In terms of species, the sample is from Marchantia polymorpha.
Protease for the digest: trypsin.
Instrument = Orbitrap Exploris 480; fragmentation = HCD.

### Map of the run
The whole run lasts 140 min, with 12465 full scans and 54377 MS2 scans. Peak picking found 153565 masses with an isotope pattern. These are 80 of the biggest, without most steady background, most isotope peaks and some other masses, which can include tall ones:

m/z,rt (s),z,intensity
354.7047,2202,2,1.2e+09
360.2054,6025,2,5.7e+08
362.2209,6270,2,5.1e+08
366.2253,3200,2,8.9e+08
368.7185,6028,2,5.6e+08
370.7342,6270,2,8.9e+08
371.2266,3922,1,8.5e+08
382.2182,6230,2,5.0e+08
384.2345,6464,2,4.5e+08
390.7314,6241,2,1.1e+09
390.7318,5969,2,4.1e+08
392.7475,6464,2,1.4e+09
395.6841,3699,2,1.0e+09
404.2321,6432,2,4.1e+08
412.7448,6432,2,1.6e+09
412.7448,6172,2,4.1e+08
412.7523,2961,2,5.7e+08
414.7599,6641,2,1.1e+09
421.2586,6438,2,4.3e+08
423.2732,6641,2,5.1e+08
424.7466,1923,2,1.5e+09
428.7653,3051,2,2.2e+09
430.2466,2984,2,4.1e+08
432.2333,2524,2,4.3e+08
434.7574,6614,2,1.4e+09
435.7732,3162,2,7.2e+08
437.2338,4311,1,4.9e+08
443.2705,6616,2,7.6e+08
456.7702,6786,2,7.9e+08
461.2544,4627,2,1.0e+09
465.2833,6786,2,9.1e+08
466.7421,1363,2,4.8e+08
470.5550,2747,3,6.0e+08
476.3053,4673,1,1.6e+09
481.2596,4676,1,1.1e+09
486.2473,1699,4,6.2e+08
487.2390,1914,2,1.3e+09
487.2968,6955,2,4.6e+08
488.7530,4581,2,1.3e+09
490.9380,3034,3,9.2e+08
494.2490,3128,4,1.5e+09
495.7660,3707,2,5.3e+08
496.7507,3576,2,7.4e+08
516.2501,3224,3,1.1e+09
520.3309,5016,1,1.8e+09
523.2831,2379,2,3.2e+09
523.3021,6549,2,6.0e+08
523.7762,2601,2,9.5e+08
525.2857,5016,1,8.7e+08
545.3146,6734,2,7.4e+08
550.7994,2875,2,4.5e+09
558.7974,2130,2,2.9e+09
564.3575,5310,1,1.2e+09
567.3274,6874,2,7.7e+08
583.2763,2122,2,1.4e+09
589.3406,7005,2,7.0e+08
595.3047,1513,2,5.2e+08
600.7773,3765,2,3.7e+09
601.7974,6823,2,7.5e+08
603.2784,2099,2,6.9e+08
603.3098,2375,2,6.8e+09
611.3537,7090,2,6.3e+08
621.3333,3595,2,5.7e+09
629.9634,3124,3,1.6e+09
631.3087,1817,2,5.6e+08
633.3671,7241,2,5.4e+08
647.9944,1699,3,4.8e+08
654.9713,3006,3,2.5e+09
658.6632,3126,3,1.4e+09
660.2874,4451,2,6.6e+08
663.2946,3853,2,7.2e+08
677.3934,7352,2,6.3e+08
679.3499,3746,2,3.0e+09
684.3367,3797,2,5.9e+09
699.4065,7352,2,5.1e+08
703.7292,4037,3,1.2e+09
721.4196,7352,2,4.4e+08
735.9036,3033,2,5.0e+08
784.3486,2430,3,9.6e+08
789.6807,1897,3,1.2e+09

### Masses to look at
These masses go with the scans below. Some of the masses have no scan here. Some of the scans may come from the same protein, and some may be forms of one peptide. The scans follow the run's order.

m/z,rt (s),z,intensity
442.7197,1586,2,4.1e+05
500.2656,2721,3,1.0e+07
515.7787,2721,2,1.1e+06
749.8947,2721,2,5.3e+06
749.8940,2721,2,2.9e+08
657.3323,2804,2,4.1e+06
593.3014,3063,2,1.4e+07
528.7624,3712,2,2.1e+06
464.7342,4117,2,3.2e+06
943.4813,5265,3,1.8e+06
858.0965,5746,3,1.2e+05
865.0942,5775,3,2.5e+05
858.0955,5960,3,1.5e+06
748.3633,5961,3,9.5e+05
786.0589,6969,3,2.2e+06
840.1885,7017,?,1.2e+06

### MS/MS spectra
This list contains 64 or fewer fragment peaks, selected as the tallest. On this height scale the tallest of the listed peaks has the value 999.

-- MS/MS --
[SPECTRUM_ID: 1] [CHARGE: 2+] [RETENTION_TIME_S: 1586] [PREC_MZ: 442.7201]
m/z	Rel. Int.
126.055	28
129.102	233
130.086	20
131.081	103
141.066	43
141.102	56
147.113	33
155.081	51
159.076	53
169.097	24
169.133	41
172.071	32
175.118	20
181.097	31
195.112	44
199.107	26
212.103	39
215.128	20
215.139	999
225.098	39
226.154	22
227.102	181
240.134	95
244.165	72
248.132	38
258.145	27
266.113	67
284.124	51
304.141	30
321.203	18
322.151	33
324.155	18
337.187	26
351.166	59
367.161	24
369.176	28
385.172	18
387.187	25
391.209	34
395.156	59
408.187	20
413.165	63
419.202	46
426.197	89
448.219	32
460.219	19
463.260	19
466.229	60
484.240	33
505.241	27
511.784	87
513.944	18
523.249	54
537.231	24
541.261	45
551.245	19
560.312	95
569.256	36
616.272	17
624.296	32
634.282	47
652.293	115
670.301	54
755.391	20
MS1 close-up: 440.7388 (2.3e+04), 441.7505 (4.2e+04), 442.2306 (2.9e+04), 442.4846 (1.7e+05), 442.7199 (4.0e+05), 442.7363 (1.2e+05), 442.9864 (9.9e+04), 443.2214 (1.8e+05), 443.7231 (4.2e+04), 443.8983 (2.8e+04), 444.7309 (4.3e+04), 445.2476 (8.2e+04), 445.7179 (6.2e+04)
Labelled peaks: 215.139 = y2 +PV | 755.391 = y7 | 258.145 = b2 +EK | 387.187 = b3 +E | 541.261 = b5 +GP | 670.301 = b6 +E | 240.134 = b2-H2O | 369.176 = b3-H2O | 426.197 = b4-H2O | 523.249 = b5-H2O | 652.293 = b6-H2O | 266.113 = internal EGP-H2O | 284.124 = internal EGP | 324.155 = internal PEP | 413.165 = internal EGPE
Match: EKEGPEPV (almost certain)
From: dynamin GTPase (AXG93_1838s1110, A0A176WGT2)

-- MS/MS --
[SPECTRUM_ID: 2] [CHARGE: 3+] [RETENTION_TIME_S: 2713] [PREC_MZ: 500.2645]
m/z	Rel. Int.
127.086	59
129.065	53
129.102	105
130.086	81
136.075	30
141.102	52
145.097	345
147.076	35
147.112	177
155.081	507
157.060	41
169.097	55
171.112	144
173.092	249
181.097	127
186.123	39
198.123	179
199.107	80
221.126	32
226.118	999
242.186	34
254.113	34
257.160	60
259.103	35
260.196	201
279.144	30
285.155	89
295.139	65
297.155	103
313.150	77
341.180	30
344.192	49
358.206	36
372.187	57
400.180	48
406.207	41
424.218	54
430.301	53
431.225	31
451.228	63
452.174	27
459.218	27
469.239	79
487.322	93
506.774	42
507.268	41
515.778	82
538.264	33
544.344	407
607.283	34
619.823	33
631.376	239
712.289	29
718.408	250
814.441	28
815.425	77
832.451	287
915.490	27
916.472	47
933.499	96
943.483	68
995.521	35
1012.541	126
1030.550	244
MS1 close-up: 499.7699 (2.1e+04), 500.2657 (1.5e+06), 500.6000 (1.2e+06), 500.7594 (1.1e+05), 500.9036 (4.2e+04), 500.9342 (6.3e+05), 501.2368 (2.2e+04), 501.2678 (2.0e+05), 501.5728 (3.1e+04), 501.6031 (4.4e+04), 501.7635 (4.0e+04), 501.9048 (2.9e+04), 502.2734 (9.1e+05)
Labelled peaks: 147.112 = y1 +K | 260.196 = y2 +L | 430.301 = y4 +GI | 487.322 = y5 +G | 544.344 = y6 +G | 631.376 = y7 +S | 718.408 = y8 +S | 832.451 = y9 +N | 933.499 = y10 +T | 1030.550 = y11 +P | 515.778 = y11^2+ | 173.092 = b2 +AT | 341.180 = b4 +AP | 469.239 = b5 +Q | 129.102 = y1-H2O | 130.086 = y1-NH3 | 242.186 = y2-H2O | 814.441 = y9-H2O | 815.425 = y9-NH3 | 915.490 = y10-H2O | 916.472 = y10-NH3 | 1012.541 = y11-H2O | 506.774 = y11-H2O^2+ | 507.268 = y11-NH3^2+ | 619.823 = y13-NH3^2+ | 155.081 = b2-H2O | 226.118 = b3-H2O | 451.228 = b5-H2O | 145.097 = a2 | 141.102 = internal AP-CO | 169.097 = internal AP | 171.112 = internal GI | 181.097 = internal PT-H2O | 199.107 = internal PT | 259.103 = internal SGGG | 285.155 = internal GGGI | 295.139 = internal PTN-H2O | 297.155 = internal APQ | 313.150 = internal PTN | 400.180 = internal PTNS | 424.218 = internal PQPT | 538.264 = internal PQPTN
Match: ATAPQPTNSSGGGILK (almost certain)
From: dynamin GTPase (AXG93_1838s1110, A0A176WGT2)

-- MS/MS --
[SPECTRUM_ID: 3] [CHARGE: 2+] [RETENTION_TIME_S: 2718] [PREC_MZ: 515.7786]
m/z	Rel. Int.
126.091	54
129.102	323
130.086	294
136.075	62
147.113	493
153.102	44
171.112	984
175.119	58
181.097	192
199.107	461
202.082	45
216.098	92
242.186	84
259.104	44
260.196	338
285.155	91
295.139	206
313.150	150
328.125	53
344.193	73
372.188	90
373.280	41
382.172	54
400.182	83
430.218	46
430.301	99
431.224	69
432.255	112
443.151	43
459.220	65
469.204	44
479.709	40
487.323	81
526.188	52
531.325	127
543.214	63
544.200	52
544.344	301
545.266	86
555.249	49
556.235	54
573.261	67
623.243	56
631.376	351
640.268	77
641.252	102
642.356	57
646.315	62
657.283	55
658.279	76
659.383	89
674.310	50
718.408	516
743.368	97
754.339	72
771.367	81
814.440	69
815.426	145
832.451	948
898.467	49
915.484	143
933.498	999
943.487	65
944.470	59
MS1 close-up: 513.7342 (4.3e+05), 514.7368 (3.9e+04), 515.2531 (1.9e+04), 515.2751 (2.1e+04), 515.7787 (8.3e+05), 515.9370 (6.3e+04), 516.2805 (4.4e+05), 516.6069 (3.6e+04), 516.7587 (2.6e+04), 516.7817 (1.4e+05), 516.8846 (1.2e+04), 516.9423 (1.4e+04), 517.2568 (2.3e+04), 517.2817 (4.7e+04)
Compared with scan 2, this peptide measures about 468.23 Da lighter. The two peak together, so the shorter may have broken off the longer in the ion source. Recurring here: scan 2's y2, y4, y5, y6, y7, y8, y9 and y10.
Labelled peaks: 147.113 = y1 +K | 260.196 = y2 +L | 373.280 = y3 +I | 430.301 = y4 +G | 487.323 = y5 +G | 544.344 = y6 +G | 631.376 = y7 +S | 718.408 = y8 +S | 832.451 = y9 +N | 933.498 = y10 +T | 199.107 = b2 +PT | 313.150 = b3 +N | 400.182 = b4 +S | 658.279 = b8 | 771.367 = b9 +I | 129.102 = y1-H2O | 130.086 = y1-NH3 | 242.186 = y2-H2O | 814.440 = y9-H2O | 815.426 = y9-NH3 | 915.484 = y10-H2O | 181.097 = b2-H2O | 295.139 = b3-H2O | 382.172 = b4-H2O | 469.204 = b5-H2O | 640.268 = b8-H2O | 641.252 = b8-NH3 | 754.339 = b9-NH3 | 171.112 = a2 | 285.155 = a3 | 372.188 = a4 | 743.368 = a9 | 202.082 = internal NS | 216.098 = internal TN | 259.104 = internal SGGG
Match: PTNSSGGGILK (almost certain)
From: dynamin GTPase (AXG93_1838s1110, A0A176WGT2)

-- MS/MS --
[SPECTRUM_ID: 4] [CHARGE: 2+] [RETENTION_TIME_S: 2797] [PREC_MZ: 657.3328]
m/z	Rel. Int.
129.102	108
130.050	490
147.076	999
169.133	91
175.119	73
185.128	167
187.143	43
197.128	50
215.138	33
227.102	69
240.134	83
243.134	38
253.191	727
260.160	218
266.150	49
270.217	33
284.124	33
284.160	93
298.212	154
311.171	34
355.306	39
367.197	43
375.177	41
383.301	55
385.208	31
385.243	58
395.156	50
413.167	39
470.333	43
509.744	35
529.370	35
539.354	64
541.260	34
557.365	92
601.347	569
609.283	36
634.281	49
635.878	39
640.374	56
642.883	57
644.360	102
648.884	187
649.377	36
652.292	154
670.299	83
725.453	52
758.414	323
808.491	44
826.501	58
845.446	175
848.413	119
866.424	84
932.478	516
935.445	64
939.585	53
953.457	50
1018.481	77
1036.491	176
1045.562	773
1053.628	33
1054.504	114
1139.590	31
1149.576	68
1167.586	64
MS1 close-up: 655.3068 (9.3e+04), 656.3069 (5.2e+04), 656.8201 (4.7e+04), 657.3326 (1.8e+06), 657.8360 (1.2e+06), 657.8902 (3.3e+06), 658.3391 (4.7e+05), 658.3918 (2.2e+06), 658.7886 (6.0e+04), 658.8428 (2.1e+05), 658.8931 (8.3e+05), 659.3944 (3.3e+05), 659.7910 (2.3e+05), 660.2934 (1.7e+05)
Relative to scan 1, the neutral mass is about 429.23 Da heavier. Shared peaks include scan 1's b5 and b6. Moved by the same mass: that scan's y2 to 644.360 (y6 here).
Labelled peaks: 147.076 = y1 +Q | 260.160 = y2 +L | 644.360 = y6 | 541.260 = b5 | 670.299 = b6 +E | 866.424 = b8 +PV | 953.457 = b9 +S | 1054.504 = b10 +T | 1167.586 = b11 +L | 130.050 = y1-NH3 | 243.134 = y2-NH3 | 240.134 = b2-H2O | 652.292 = b6-H2O | 375.177 = b7-H2O^2+ | 848.413 = b8-H2O | 935.445 = b9-H2O | 1036.491 = b10-H2O | 1149.576 = b11-H2O | 1139.590 = a11 | 266.150 = internal PVS-H2O | 284.124 = internal EGP | 284.160 = internal PVS | 385.208 = internal PVST | 413.167 = internal EGPE
Match: EKEGPEPVSTLQ (almost certain)
From: dynamin GTPase (AXG93_1838s1110, A0A176WGT2)

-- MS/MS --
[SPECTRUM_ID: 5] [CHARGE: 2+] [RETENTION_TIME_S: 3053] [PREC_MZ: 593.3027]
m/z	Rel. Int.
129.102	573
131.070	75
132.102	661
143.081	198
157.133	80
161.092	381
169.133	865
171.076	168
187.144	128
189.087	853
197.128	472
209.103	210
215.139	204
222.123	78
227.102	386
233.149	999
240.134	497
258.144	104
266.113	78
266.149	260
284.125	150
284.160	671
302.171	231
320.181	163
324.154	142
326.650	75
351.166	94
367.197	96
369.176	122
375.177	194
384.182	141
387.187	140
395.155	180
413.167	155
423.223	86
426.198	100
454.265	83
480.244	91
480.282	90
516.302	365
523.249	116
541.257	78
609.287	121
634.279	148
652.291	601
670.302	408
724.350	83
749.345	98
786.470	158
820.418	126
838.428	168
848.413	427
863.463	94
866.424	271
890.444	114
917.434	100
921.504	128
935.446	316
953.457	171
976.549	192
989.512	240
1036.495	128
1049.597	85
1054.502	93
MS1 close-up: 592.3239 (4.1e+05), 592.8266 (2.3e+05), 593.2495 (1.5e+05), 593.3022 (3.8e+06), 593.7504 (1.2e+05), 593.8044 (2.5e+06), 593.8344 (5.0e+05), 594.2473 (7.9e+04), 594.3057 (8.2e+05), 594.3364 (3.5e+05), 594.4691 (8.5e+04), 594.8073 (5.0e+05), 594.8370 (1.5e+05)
Compared with scan 4, this peptide measures about 128.06 Da lighter. Shared peaks include scan 4's b5, b6, b8, b9 and b10. Moved by the same mass: that scan's y2 to 132.102 (y1 here), y6 to 516.302 (y5 here).
Labelled peaks: 132.102 = y1 +L | 233.149 = y2 +T | 320.181 = y3 +S | 516.302 = y5 +PV | 258.144 = b2 +EK | 387.187 = b3 +E | 541.257 = b5 +GP | 670.302 = b6 +E | 384.182 = b7^2+ +P | 866.424 = b8 +V | 953.457 = b9 +S | 1054.502 = b10 +T | 215.139 = y2-H2O | 302.171 = y3-H2O | 240.134 = b2-H2O | 369.176 = b3-H2O | 426.198 = b4-H2O | 523.249 = b5-H2O | 652.291 = b6-H2O | 326.650 = b6-H2O^2+ | 749.345 = b7-H2O | 375.177 = b7-H2O^2+ | 848.413 = b8-H2O | 935.446 = b9-H2O | 1036.495 = b10-H2O | 838.428 = a8 | 161.092 = internal ST-CO | 169.133 = internal PV-CO | 171.076 = internal ST-H2O | 189.087 = internal ST | 197.128 = internal PV | 227.102 = internal PE | 266.113 = internal EGP-H2O | 266.149 = internal PVS-H2O | 284.125 = internal EGP | 284.160 = internal PVS | 324.154 = internal PEP | 413.167 = internal EGPE | 423.223 = internal PEPV
Match: EKEGPEPVSTL (almost certain)
From: dynamin GTPase (AXG93_1838s1110, A0A176WGT2)

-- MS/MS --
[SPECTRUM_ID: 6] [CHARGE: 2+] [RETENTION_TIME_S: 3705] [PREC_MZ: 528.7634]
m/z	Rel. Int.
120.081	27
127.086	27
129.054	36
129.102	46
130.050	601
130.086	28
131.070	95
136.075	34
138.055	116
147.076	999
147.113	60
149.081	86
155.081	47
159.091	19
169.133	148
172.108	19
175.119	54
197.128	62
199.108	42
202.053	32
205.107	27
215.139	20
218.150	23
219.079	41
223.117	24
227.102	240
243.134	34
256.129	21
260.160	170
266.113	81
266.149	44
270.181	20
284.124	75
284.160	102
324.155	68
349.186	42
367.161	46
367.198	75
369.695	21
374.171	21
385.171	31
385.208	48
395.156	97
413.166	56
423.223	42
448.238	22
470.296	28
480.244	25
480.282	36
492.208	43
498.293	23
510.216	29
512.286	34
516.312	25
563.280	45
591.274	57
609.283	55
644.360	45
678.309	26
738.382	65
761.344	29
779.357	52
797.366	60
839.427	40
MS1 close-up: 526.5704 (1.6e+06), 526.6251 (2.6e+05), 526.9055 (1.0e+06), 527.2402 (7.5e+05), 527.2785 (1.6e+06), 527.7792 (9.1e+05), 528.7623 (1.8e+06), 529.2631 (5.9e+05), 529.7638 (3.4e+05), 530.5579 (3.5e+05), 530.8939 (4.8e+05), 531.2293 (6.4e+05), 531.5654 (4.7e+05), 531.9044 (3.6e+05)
Against scan 4, this peptide measures about 257.14 Da lighter. The peaks in common include scan 4's y1, y2 and y6. Shifted by that mass: that scan's b5 to 284.124 (b3 here), b6 to 413.166 (b4 here), b8 to 609.283 (b6 here), b10 to 797.366 (b8 here).
Labelled peaks: 147.076 = y1 +Q | 260.160 = y2 +L | 448.238 = y4 +ST | 644.360 = y6 +PV | 284.124 = b3 +EGP | 413.166 = b4 +E | 510.216 = b5 +P | 609.283 = b6 +V | 797.366 = b8 +ST | 130.050 = y1-NH3 | 243.134 = y2-NH3 | 266.113 = b3-H2O | 395.156 = b4-H2O | 492.208 = b5-H2O | 591.274 = b6-H2O | 678.309 = b7-H2O | 779.357 = b8-H2O | 256.129 = a3 | 385.171 = a4 | 127.086 = internal GP-CO | 155.081 = internal GP | 169.133 = internal PV-CO | 197.128 = internal PV | 199.108 = internal PE-CO | 215.139 = internal TL | 227.102 = internal PE | 266.149 = internal PVS-H2O | 284.160 = internal PVS | 324.155 = internal PEP | 385.208 = internal PVST | 423.223 = internal PEPV | 498.293 = internal PVSTL
Match: EGPEPVSTLQ (almost certain)
From: dynamin GTPase (AXG93_1838s1110, A0A176WGT2)

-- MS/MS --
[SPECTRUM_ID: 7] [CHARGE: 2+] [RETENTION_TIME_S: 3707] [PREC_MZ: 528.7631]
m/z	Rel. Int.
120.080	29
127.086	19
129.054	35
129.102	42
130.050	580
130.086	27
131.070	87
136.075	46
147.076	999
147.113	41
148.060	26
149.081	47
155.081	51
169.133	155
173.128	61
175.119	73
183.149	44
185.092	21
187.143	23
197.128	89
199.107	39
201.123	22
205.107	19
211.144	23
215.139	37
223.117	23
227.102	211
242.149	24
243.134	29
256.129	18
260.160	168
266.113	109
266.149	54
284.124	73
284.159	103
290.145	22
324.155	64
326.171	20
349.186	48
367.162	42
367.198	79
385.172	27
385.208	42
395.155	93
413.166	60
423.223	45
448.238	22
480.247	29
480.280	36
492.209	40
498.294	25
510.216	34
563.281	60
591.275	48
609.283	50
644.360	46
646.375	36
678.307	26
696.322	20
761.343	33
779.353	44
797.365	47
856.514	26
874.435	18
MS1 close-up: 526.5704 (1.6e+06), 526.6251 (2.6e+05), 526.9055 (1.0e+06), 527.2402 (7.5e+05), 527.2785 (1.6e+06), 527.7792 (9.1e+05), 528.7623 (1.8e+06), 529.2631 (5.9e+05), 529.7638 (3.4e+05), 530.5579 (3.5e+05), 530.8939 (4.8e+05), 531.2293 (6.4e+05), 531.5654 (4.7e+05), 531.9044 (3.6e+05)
Same precursor as scan 6 and at about the same time. The peaks in common include that scan's b4, b5, b6, b8, y1, y2, y4 and y6.
Labelled peaks: 147.076 = y1 +Q | 260.160 = y2 +L | 448.238 = y4 +ST | 644.360 = y6 +PV | 284.124 = b3 +EGP | 413.166 = b4 +E | 510.216 = b5 +P | 609.283 = b6 +V | 696.322 = b7 +S | 797.365 = b8 +T | 130.050 = y1-NH3 | 242.149 = y2-H2O | 243.134 = y2-NH3 | 266.113 = b3-H2O | 395.155 = b4-H2O | 492.209 = b5-H2O | 591.275 = b6-H2O | 678.307 = b7-H2O | 779.353 = b8-H2O | 256.129 = a3 | 385.172 = a4 | 127.086 = internal GP-CO | 155.081 = internal GP | 169.133 = internal PV-CO | 187.143 = internal TL-CO | 197.128 = internal PV | 199.107 = internal PE-CO | 215.139 = internal TL | 227.102 = internal PE | 266.149 = internal PVS-H2O | 284.159 = internal PVS | 324.155 = internal PEP | 326.171 = internal EPV | 385.208 = internal PVST | 423.223 = internal PEPV | 498.294 = internal PVSTL
Match: EGPEPVSTLQ (almost certain)
From: dynamin GTPase (AXG93_1838s1110, A0A176WGT2)

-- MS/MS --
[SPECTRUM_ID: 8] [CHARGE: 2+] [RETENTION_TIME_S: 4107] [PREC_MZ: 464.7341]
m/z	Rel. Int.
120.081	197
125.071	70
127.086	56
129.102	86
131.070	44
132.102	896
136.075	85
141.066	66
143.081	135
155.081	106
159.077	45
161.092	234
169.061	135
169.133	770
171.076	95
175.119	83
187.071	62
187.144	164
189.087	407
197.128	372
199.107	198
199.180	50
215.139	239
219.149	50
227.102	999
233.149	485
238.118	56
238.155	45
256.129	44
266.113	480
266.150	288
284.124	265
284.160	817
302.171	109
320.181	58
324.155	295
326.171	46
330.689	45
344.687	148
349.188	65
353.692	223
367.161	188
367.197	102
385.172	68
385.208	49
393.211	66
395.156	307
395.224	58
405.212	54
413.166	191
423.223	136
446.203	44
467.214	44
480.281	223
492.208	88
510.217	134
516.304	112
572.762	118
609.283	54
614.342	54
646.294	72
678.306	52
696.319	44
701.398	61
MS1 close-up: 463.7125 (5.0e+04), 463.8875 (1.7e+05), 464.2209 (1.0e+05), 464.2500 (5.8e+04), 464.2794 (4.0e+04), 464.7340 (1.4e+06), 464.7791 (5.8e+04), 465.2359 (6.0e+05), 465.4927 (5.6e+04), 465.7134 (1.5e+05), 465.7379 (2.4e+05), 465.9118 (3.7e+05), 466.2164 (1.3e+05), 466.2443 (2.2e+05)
Relative to scan 7, this peptide measures about 128.06 Da lighter. Recurring here: that scan's b3, b4, b5, b6 and b7. Moved by the same mass: scan 7's y2 to 132.102 (y1 here), y4 to 320.181 (y3 here), y6 to 516.304 (y5 here).
Labelled peaks: 132.102 = y1 +L | 233.149 = y2 +T | 320.181 = y3 +S | 516.304 = y5 +PV | 187.071 = b2 +EG | 284.124 = b3 +P | 413.166 = b4 +E | 510.217 = b5 +P | 609.283 = b6 +V | 696.319 = b7 +S | 215.139 = y2-H2O | 302.171 = y3-H2O | 169.061 = b2-H2O | 266.113 = b3-H2O | 395.156 = b4-H2O | 492.208 = b5-H2O | 678.306 = b7-H2O | 159.077 = a2 | 256.129 = a3 | 385.172 = a4 | 266.150 = internal PVS-H2O | 284.160 = internal PVS | 324.155 = internal PEP | 326.171 = internal EPV | 385.208 = internal PVST | 423.223 = internal PEPV
Match: EGPEPVSTL (almost certain)
From: dynamin GTPase (AXG93_1838s1110, A0A176WGT2)

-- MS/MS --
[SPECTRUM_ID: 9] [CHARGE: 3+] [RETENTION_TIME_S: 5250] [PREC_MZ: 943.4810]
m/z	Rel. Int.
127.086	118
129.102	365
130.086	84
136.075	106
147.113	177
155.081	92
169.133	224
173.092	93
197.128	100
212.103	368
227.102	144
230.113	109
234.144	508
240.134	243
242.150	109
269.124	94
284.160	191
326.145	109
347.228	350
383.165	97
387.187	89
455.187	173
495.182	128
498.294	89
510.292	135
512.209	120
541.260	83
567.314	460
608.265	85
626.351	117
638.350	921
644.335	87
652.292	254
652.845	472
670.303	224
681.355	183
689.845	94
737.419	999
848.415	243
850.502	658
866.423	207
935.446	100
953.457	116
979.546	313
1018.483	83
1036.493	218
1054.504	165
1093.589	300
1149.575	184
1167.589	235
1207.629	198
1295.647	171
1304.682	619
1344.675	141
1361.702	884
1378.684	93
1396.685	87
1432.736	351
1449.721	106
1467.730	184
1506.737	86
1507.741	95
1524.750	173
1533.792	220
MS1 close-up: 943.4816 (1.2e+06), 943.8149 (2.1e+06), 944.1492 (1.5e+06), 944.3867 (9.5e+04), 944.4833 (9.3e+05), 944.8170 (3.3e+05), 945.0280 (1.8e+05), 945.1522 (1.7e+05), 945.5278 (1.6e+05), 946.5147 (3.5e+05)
Relative to scan 4, the neutral mass is about 1514.77 Da heavier. The peaks in common include scan 4's b5, b6, b8, b9, b10 and b11.
Labelled peaks: 147.113 = y1 +K | 234.144 = y2 +S | 347.228 = y3 +L | 510.292 = y4 +Y | 567.314 = y5 +G | 284.160 = y5^2+ | 638.350 = y6 +A | 737.419 = y7 +V | 850.502 = y8 +I | 979.546 = y9 +E | 1093.589 = y10 +N | 1207.629 = y11 +N | 1304.682 = y12 +P | 652.845 = y12^2+ | 1361.702 = y13 +G | 681.355 = y13^2+ | 1432.736 = y14 +A | 1533.792 = y15 +T | 387.187 = b3 +EKE | 541.260 = b5 +GP | 670.303 = b6 +E | 866.423 = b8 +PV | 953.457 = b9 +S | 1054.504 = b10 +T | 1167.589 = b11 +L | 1295.647 = b12 +Q | 1396.685 = b13 +T | 1467.730 = b14 +A | 1524.750 = b15 +G | 129.102 = y1-H2O | 130.086 = y1-NH3 | 644.335 = y12-NH3^2+ | 1344.675 = y13-NH3 | 240.134 = b2-H2O | 652.292 = b6-H2O | 848.415 = b8-H2O | 935.446 = b9-H2O | 1036.493 = b10-H2O | 1149.575 = b11-H2O | 1378.684 = b13-H2O | 689.845 = b13-H2O^2+ | 1449.721 = b14-H2O | 1506.737 = b15-H2O | 127.086 = internal GP-CO | 155.081 = internal GP | 169.133 = internal PV-CO | 173.092 = internal TA | 197.128 = internal PV | 212.103 = internal PN | 227.102 = internal PE | 230.113 = internal QT | 242.150 = internal LQ | 269.124 = internal GPN | 326.145 = internal PNN | 383.165 = internal GPNN | 455.187 = internal PNNE | 498.294 = internal PVSTL | 626.351 = internal PVSTLQ | 136.075 = imm. Y | 1507.741 = b15-H2O isotope
Match: EKEGPEPVSTLQTAGPNNEIVAGYLSK (almost certain)
From: dynamin GTPase (AXG93_1838s1110, A0A176WGT2)

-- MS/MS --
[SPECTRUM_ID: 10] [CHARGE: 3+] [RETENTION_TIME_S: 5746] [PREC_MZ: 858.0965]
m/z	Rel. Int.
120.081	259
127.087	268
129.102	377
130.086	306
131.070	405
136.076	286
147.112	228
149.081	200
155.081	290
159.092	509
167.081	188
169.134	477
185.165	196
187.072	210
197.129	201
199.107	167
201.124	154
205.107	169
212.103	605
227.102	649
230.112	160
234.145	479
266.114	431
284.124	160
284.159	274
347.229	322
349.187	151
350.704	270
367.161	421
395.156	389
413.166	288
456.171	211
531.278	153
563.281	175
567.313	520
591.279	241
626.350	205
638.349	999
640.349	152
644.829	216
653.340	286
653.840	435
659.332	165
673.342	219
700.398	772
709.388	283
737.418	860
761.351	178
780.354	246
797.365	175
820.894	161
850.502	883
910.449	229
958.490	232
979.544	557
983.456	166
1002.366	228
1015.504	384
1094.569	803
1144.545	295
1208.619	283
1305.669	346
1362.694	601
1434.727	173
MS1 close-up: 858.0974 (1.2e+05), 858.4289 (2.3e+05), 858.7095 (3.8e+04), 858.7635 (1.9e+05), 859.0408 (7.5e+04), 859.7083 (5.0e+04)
Relative to scan 9, the neutral mass is about 256.15 Da lighter. Recurring here: scan 9's y2, y3, y5, y5^2+, y6, y7, y8 and y9.
Labelled peaks: 147.112 = y1 +K | 234.145 = y2 +S | 347.229 = y3 +L | 567.313 = y5 +GY | 284.159 = y5^2+ | 638.349 = y6 +A | 737.418 = y7 +V | 850.502 = y8 +I | 979.544 = y9 +E | 1094.569 = y10 +N[Deamidated] | 1208.619 = y11 +N | 1305.669 = y12 +P | 653.340 = y12^2+ | 1362.694 = y13 +G | 187.072 = b2 +EG | 284.124 = b3 +P | 413.166 = b4 +E | 797.365 = b8 | 910.449 = b9 +L | 129.102 = y1-H2O | 130.086 = y1-NH3 | 644.829 = y12-NH3^2+ | 673.342 = y13-NH3^2+ | 266.114 = b3-H2O | 395.156 = b4-H2O | 591.279 = b6-H2O | 127.087 = internal GP-CO | 155.081 = internal GP | 169.134 = internal PV-CO | 197.129 = internal PV | 199.107 = internal PE-CO | 201.124 = internal LS | 212.103 = internal PN | 227.102 = internal PE | 230.112 = internal QT | 456.171 = internal PNN[Deamidated]E | 626.350 = internal PVSTLQ | 136.076 = imm. Y | 653.840 = y12^2+ isotope
Match: EGPEPVSTLQTAGPNN[Deamidated]EIVAGYLSK (highly likely); or EGPEPVSTLQTAGPN[Deamidated]NEIVAGYLSK (less likely)
Localization is not certain.
From: dynamin GTPase (AXG93_1838s1110, A0A176WGT2)

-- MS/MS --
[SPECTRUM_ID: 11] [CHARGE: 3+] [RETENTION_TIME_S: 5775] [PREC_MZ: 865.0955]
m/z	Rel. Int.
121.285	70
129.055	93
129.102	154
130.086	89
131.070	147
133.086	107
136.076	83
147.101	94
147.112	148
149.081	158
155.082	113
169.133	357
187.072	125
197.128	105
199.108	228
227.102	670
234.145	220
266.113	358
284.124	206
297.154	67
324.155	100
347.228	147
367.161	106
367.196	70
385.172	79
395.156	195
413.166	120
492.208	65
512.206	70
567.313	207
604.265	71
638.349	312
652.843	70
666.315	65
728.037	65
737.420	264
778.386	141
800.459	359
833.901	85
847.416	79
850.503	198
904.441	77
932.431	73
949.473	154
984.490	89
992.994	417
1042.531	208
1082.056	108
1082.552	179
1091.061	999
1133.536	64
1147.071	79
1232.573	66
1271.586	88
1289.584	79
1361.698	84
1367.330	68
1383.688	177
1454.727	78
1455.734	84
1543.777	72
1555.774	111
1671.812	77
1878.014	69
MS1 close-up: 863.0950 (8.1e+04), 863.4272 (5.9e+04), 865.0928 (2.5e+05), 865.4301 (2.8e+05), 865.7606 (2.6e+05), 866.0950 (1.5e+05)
Labelled peaks: nothing assigned
Match: not identified

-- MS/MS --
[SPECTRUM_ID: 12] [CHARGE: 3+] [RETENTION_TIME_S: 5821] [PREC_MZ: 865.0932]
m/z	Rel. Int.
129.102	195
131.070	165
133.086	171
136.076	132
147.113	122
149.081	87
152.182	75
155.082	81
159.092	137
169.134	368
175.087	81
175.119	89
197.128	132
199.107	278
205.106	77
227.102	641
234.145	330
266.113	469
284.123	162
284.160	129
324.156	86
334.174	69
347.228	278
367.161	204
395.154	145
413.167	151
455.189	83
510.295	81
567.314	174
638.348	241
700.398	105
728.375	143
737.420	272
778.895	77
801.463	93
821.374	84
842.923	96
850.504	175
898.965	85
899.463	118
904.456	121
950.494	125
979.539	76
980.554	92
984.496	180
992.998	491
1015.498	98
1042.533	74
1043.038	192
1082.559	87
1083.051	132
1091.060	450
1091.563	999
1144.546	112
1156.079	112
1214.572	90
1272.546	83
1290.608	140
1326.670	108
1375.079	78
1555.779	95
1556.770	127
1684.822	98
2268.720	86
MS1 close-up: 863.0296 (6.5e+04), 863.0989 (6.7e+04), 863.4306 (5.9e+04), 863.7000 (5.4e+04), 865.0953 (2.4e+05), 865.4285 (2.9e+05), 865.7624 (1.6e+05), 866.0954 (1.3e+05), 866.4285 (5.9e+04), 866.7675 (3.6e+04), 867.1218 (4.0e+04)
Relative to scan 10, this peptide measures about 20.99 Da heavier. Shared peaks include that scan's y1, y2, y3, y5, y5^2+, y6, y7 and y8. Shifted by that mass: that scan's y12 to 1326.670.
Labelled peaks: 147.113 = y1 +K | 234.145 = y2 +S | 347.228 = y3 +L | 510.295 = y4 +Y | 567.314 = y5 +G | 284.160 = y5^2+ | 638.348 = y6 +A | 737.420 = y7 +V | 850.504 = y8 +I | 1326.670 = y12 | 1555.779 = y15 +TAG | 898.965 = y17^2+ +LQ | 992.998 = y19^2+ +ST | 1042.533 = y20^2+ +V | 1091.060 = y21^2+ +P | 284.123 = b3 +EGP | 413.167 = b4 +E | 129.102 = y1-H2O | 984.496 = y9-NH3 | 1082.559 = y21-NH3^2+ | 266.113 = b3-H2O | 395.154 = b4-H2O | 155.082 = internal GP | 169.134 = internal PV-CO | 197.128 = internal PV | 199.107 = internal PE-CO | 227.102 = internal PE | 324.156 = internal PEP | 334.174 = internal GYL | 136.076 = imm. Y | 899.463 = y17^2+ isotope | 1091.563 = y21^2+ isotope | 1556.770 = y15 isotope
Match: EGPEPVSTLQTAGPNNEIVAGYLSK plus a sodium ion in place of a proton (+21.982 Da), site not determined (highly likely)
From: dynamin GTPase (AXG93_1838s1110, A0A176WGT2)

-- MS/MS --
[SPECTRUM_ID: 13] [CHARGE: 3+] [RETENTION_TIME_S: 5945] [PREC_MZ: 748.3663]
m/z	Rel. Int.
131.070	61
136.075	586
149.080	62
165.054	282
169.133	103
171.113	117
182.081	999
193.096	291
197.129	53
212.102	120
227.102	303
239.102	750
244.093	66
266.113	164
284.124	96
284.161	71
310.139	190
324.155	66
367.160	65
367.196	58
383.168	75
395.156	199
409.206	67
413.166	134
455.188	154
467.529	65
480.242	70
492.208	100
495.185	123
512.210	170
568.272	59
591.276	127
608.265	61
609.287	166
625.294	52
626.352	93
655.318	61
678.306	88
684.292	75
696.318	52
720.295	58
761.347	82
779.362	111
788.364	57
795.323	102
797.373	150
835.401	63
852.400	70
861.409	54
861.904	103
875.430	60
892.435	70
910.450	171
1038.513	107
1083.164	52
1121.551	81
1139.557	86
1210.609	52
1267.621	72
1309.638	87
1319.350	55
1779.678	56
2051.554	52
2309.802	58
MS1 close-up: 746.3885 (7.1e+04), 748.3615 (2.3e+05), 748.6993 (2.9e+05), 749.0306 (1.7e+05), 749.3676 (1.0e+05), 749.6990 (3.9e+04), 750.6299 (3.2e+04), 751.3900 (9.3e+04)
Compared with scan 6, this peptide measures about 1186.56 Da heavier. The peaks in common include that scan's b3, b4, b6 and b8.
Labelled peaks: 182.081 = y1 +Y | 239.102 = y2 +G | 310.139 = y3 +A | 409.206 = y4 +V | 284.124 = b3 +EGP | 413.166 = b4 +E | 609.287 = b6 +PV | 696.318 = b7 +S | 797.373 = b8 +T | 910.450 = b9 +L | 1038.513 = b10 +Q | 1139.557 = b11 +T | 1267.621 = b13 +AG | 861.409 = y8-H2O | 266.113 = b3-H2O | 395.156 = b4-H2O | 492.208 = b5-H2O | 591.276 = b6-H2O | 678.306 = b7-H2O | 779.362 = b8-H2O | 892.435 = b9-H2O | 1121.551 = b11-H2O | 169.133 = internal PV-CO | 171.113 = internal VA | 197.129 = internal PV | 212.102 = internal PN | 227.102 = internal PE | 244.093 = internal NE | 284.161 = internal PVS | 324.155 = internal PEP | 383.168 = internal GPNN | 455.188 = internal PNNE | 568.272 = internal PNNEI | 626.352 = internal PVSTLQ | 136.075 = imm. Y
Match: EGPEPVSTLQTAGPNNEIVAGY (almost certain)
From: dynamin GTPase (AXG93_1838s1110, A0A176WGT2)

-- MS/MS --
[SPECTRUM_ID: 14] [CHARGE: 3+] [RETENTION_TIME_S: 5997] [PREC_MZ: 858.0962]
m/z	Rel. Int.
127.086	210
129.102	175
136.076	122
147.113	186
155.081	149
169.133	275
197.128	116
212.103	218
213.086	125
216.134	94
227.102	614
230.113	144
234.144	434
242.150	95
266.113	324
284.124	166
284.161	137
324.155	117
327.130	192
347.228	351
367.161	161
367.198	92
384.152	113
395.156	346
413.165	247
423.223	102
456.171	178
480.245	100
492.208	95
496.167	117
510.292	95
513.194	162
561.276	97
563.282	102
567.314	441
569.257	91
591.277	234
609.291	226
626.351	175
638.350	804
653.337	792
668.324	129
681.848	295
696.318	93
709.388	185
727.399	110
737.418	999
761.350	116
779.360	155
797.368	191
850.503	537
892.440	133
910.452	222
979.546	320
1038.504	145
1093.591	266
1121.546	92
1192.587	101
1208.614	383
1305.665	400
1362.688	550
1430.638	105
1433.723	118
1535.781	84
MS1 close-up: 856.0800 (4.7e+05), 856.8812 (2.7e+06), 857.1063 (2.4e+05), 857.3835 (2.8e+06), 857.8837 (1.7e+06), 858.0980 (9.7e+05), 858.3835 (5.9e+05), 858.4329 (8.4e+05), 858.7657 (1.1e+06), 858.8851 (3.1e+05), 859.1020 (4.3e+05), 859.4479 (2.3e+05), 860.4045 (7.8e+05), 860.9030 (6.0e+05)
Same precursor as scan 10, but 4 min later. A modification may sit on another residue here, which would move the fragments between the two sites. The peaks in common include scan 10's y6, y7, y8, y9, y11, y12, y12^2+ and y13.
Labelled peaks: 147.113 = y1 +K | 234.144 = y2 +S | 347.228 = y3 +L | 510.292 = y4 +Y | 567.314 = y5 +G | 284.161 = y5^2+ | 638.350 = y6 +A | 737.418 = y7 +V | 850.503 = y8 +I | 979.546 = y9 +E | 1093.591 = y10 +N | 1208.614 = y11 +N[Deamidated] | 1305.665 = y12 +P | 653.337 = y12^2+ | 1362.688 = y13 +G | 681.848 = y13^2+ | 1433.723 = y14 +A | 284.124 = b3 +EGP | 413.165 = b4 +E | 609.291 = b6 +PV | 696.318 = b7 +S | 797.368 = b8 +T | 910.452 = b9 +L | 1038.504 = b10 +Q | 129.102 = y1-H2O | 216.134 = y2-H2O | 266.113 = b3-H2O | 395.156 = b4-H2O | 492.208 = b5-H2O | 591.277 = b6-H2O | 779.360 = b8-H2O | 892.440 = b9-H2O | 1121.546 = b11-H2O | 1192.587 = b12-H2O | 668.324 = a7 | 127.086 = internal GP-CO | 155.081 = internal GP | 169.133 = internal PV-CO | 197.128 = internal PV | 212.103 = internal QT-H2O | 213.086 = internal PN[Deamidated] | 227.102 = internal PE | 230.113 = internal QT | 242.150 = internal LQ | 324.155 = internal PEP | 327.130 = internal PN[Deamidated]N | 384.152 = internal GPN[Deamidated]N | 423.223 = internal PEPV | 456.171 = internal PN[Deamidated]NE | 569.257 = internal PN[Deamidated]NEI | 626.351 = internal PVSTLQ | 136.076 = imm. Y
Match: EGPEPVSTLQTAGPN[Deamidated]NEIVAGYLSK (highly likely)
From: dynamin GTPase (AXG93_1838s1110, A0A176WGT2)

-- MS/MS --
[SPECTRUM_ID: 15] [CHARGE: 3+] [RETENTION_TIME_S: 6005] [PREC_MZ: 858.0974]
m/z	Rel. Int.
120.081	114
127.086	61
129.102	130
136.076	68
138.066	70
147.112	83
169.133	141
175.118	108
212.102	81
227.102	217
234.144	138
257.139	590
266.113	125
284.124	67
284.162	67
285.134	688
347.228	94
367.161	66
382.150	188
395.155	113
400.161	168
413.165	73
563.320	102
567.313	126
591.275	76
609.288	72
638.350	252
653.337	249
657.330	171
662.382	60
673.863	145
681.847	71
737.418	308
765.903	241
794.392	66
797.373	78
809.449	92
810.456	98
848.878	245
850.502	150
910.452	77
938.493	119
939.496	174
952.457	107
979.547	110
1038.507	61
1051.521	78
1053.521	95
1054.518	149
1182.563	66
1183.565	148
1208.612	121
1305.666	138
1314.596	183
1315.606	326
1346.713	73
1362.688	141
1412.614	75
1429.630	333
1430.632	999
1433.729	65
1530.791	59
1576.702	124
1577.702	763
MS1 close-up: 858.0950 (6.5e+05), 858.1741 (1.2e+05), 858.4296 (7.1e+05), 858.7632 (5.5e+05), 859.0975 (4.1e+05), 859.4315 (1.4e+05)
Same precursor as scan 10, but 4 min later. A modification may sit on another residue here, which would move the fragments between the two sites. Recurring here: that scan's y6, y7, y8, y9, y11, y12, y12^2+ and y13.
Labelled peaks: 147.112 = y1 +K | 234.144 = y2 +S | 347.228 = y3 +L | 567.313 = y5 +GY | 284.162 = y5^2+ | 638.350 = y6 +A | 737.418 = y7 +V | 850.502 = y8 +I | 979.547 = y9 +E | 1208.612 = y11 +N[Deamidated]N | 1305.666 = y12 +P | 653.337 = y12^2+ | 1362.688 = y13 +G | 681.847 = y13^2+ | 1433.729 = y14 +A | 284.124 = b3 +EGP | 413.165 = b4 +E | 609.288 = b6 +PV | 797.373 = b8 +ST | 910.452 = b9 +L | 1038.507 = b10 +Q | 129.102 = y1-H2O | 266.113 = b3-H2O | 395.155 = b4-H2O | 591.275 = b6-H2O | 1576.702 = b16-NH3 | 136.076 = imm. Y
Match: EGPEPVSTLQTAGPN[Deamidated]NEIVAGYLSK (about even); or EGPEPVSTLQTAGPNN[Deamidated]EIVAGYLSK (less likely)
Localization is not certain.
From: dynamin GTPase (AXG93_1838s1110, A0A176WGT2)

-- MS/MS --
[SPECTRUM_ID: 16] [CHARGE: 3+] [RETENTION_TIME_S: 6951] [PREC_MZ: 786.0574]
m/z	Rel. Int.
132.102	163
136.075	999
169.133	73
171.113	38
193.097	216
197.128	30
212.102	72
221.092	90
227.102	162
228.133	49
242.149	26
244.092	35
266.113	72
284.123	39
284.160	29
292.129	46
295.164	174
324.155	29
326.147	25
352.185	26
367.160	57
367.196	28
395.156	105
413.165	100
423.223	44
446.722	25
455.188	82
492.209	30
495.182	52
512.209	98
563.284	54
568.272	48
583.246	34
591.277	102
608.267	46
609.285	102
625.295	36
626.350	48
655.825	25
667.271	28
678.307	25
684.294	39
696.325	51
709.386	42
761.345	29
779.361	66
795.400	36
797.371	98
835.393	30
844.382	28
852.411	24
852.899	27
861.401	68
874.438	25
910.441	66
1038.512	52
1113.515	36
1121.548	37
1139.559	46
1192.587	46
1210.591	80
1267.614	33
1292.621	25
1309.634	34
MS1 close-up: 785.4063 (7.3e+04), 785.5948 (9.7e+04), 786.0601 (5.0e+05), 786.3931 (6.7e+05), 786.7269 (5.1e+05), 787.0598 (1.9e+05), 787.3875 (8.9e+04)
Relative to scan 13, the neutral mass is about 113.07 Da heavier. Recurring here: scan 13's b4, b6, b7, b8, b9, b10, b11 and b13. Moved by the same mass: that scan's y2 to 352.185 (y3 here), y3 to 423.223 (y4 here).
Labelled peaks: 132.102 = y1 +L | 295.164 = y2 +Y | 352.185 = y3 +G | 423.223 = y4 +A | 284.123 = b3 +EGP | 413.165 = b4 +E | 609.285 = b6 +PV | 696.325 = b7 +S | 797.371 = b8 +T | 910.441 = b9 +L | 1038.512 = b10 +Q | 1139.559 = b11 +T | 1210.591 = b12 +A | 1267.614 = b13 +G | 266.113 = b3-H2O | 395.156 = b4-H2O | 492.209 = b5-H2O | 591.277 = b6-H2O | 678.307 = b7-H2O | 779.361 = b8-H2O | 1121.548 = b11-H2O | 1192.587 = b12-H2O | 169.133 = internal PV-CO | 171.113 = internal VA | 193.097 = internal GY-CO | 197.128 = internal PV | 212.102 = internal PN | 221.092 = internal GY | 227.102 = internal PE | 228.133 = internal VAG | 242.149 = internal LQ | 244.092 = internal NE | 284.160 = internal PVS | 292.129 = internal AGY | 324.155 = internal PEP | 326.147 = internal PNN | 455.188 = internal PNNE | 568.272 = internal PNNEI | 626.350 = internal PVSTLQ | 136.075 = imm. Y
Match: EGPEPVSTLQTAGPNNEIVAGYL (almost certain)
From: dynamin GTPase (AXG93_1838s1110, A0A176WGT2)

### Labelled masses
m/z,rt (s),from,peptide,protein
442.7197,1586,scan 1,EKEGPEPV,dynamin GTPase (A0A176WGT2)
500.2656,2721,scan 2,ATAPQPTNSSGGGILK,dynamin GTPase (A0A176WGT2)
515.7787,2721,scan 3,PTNSSGGGILK,dynamin GTPase (A0A176WGT2)
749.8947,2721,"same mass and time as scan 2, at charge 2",ATAPQPTNSSGGGILK,dynamin GTPase (A0A176WGT2)
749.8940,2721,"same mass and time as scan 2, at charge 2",ATAPQPTNSSGGGILK,dynamin GTPase (A0A176WGT2)
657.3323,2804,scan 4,EKEGPEPVSTLQ,dynamin GTPase (A0A176WGT2)
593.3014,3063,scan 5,EKEGPEPVSTL,dynamin GTPase (A0A176WGT2)
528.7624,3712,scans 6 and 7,EGPEPVSTLQ,dynamin GTPase (A0A176WGT2)
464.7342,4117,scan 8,EGPEPVSTL,dynamin GTPase (A0A176WGT2)
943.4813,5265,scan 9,EKEGPEPVSTLQTAGPNNEIVAGYLSK,dynamin GTPase (A0A176WGT2)
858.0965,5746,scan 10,EGPEPVSTLQTAGPNN[Deamidated]EIVAGYLSK (site uncertain),dynamin GTPase (A0A176WGT2)
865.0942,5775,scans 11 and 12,"EGPEPVSTLQTAGPNNEIVAGYLSK and a sodium ion in place of a proton (+21.982 Da), position not fixed by the fragments",dynamin GTPase (A0A176WGT2)
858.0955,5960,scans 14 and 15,EGPEPVSTLQTAGPN[Deamidated]NEIVAGYLSK,dynamin GTPase (A0A176WGT2)
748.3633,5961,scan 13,EGPEPVSTLQTAGPNNEIVAGY,dynamin GTPase (A0A176WGT2)
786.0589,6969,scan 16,EGPEPVSTLQTAGPNNEIVAGYL,dynamin GTPase (A0A176WGT2)
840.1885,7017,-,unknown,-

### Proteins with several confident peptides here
- Scans 1, 2, 3, 4, 5, 6, 7, 8, 9, 10, 12, 13, 14, 15 and 16: 11 peptides of dynamin GTPase (AXG93_1838s1110, A0A176WGT2). These scans cover residues 533-548 and 558-584 of its 955 residues.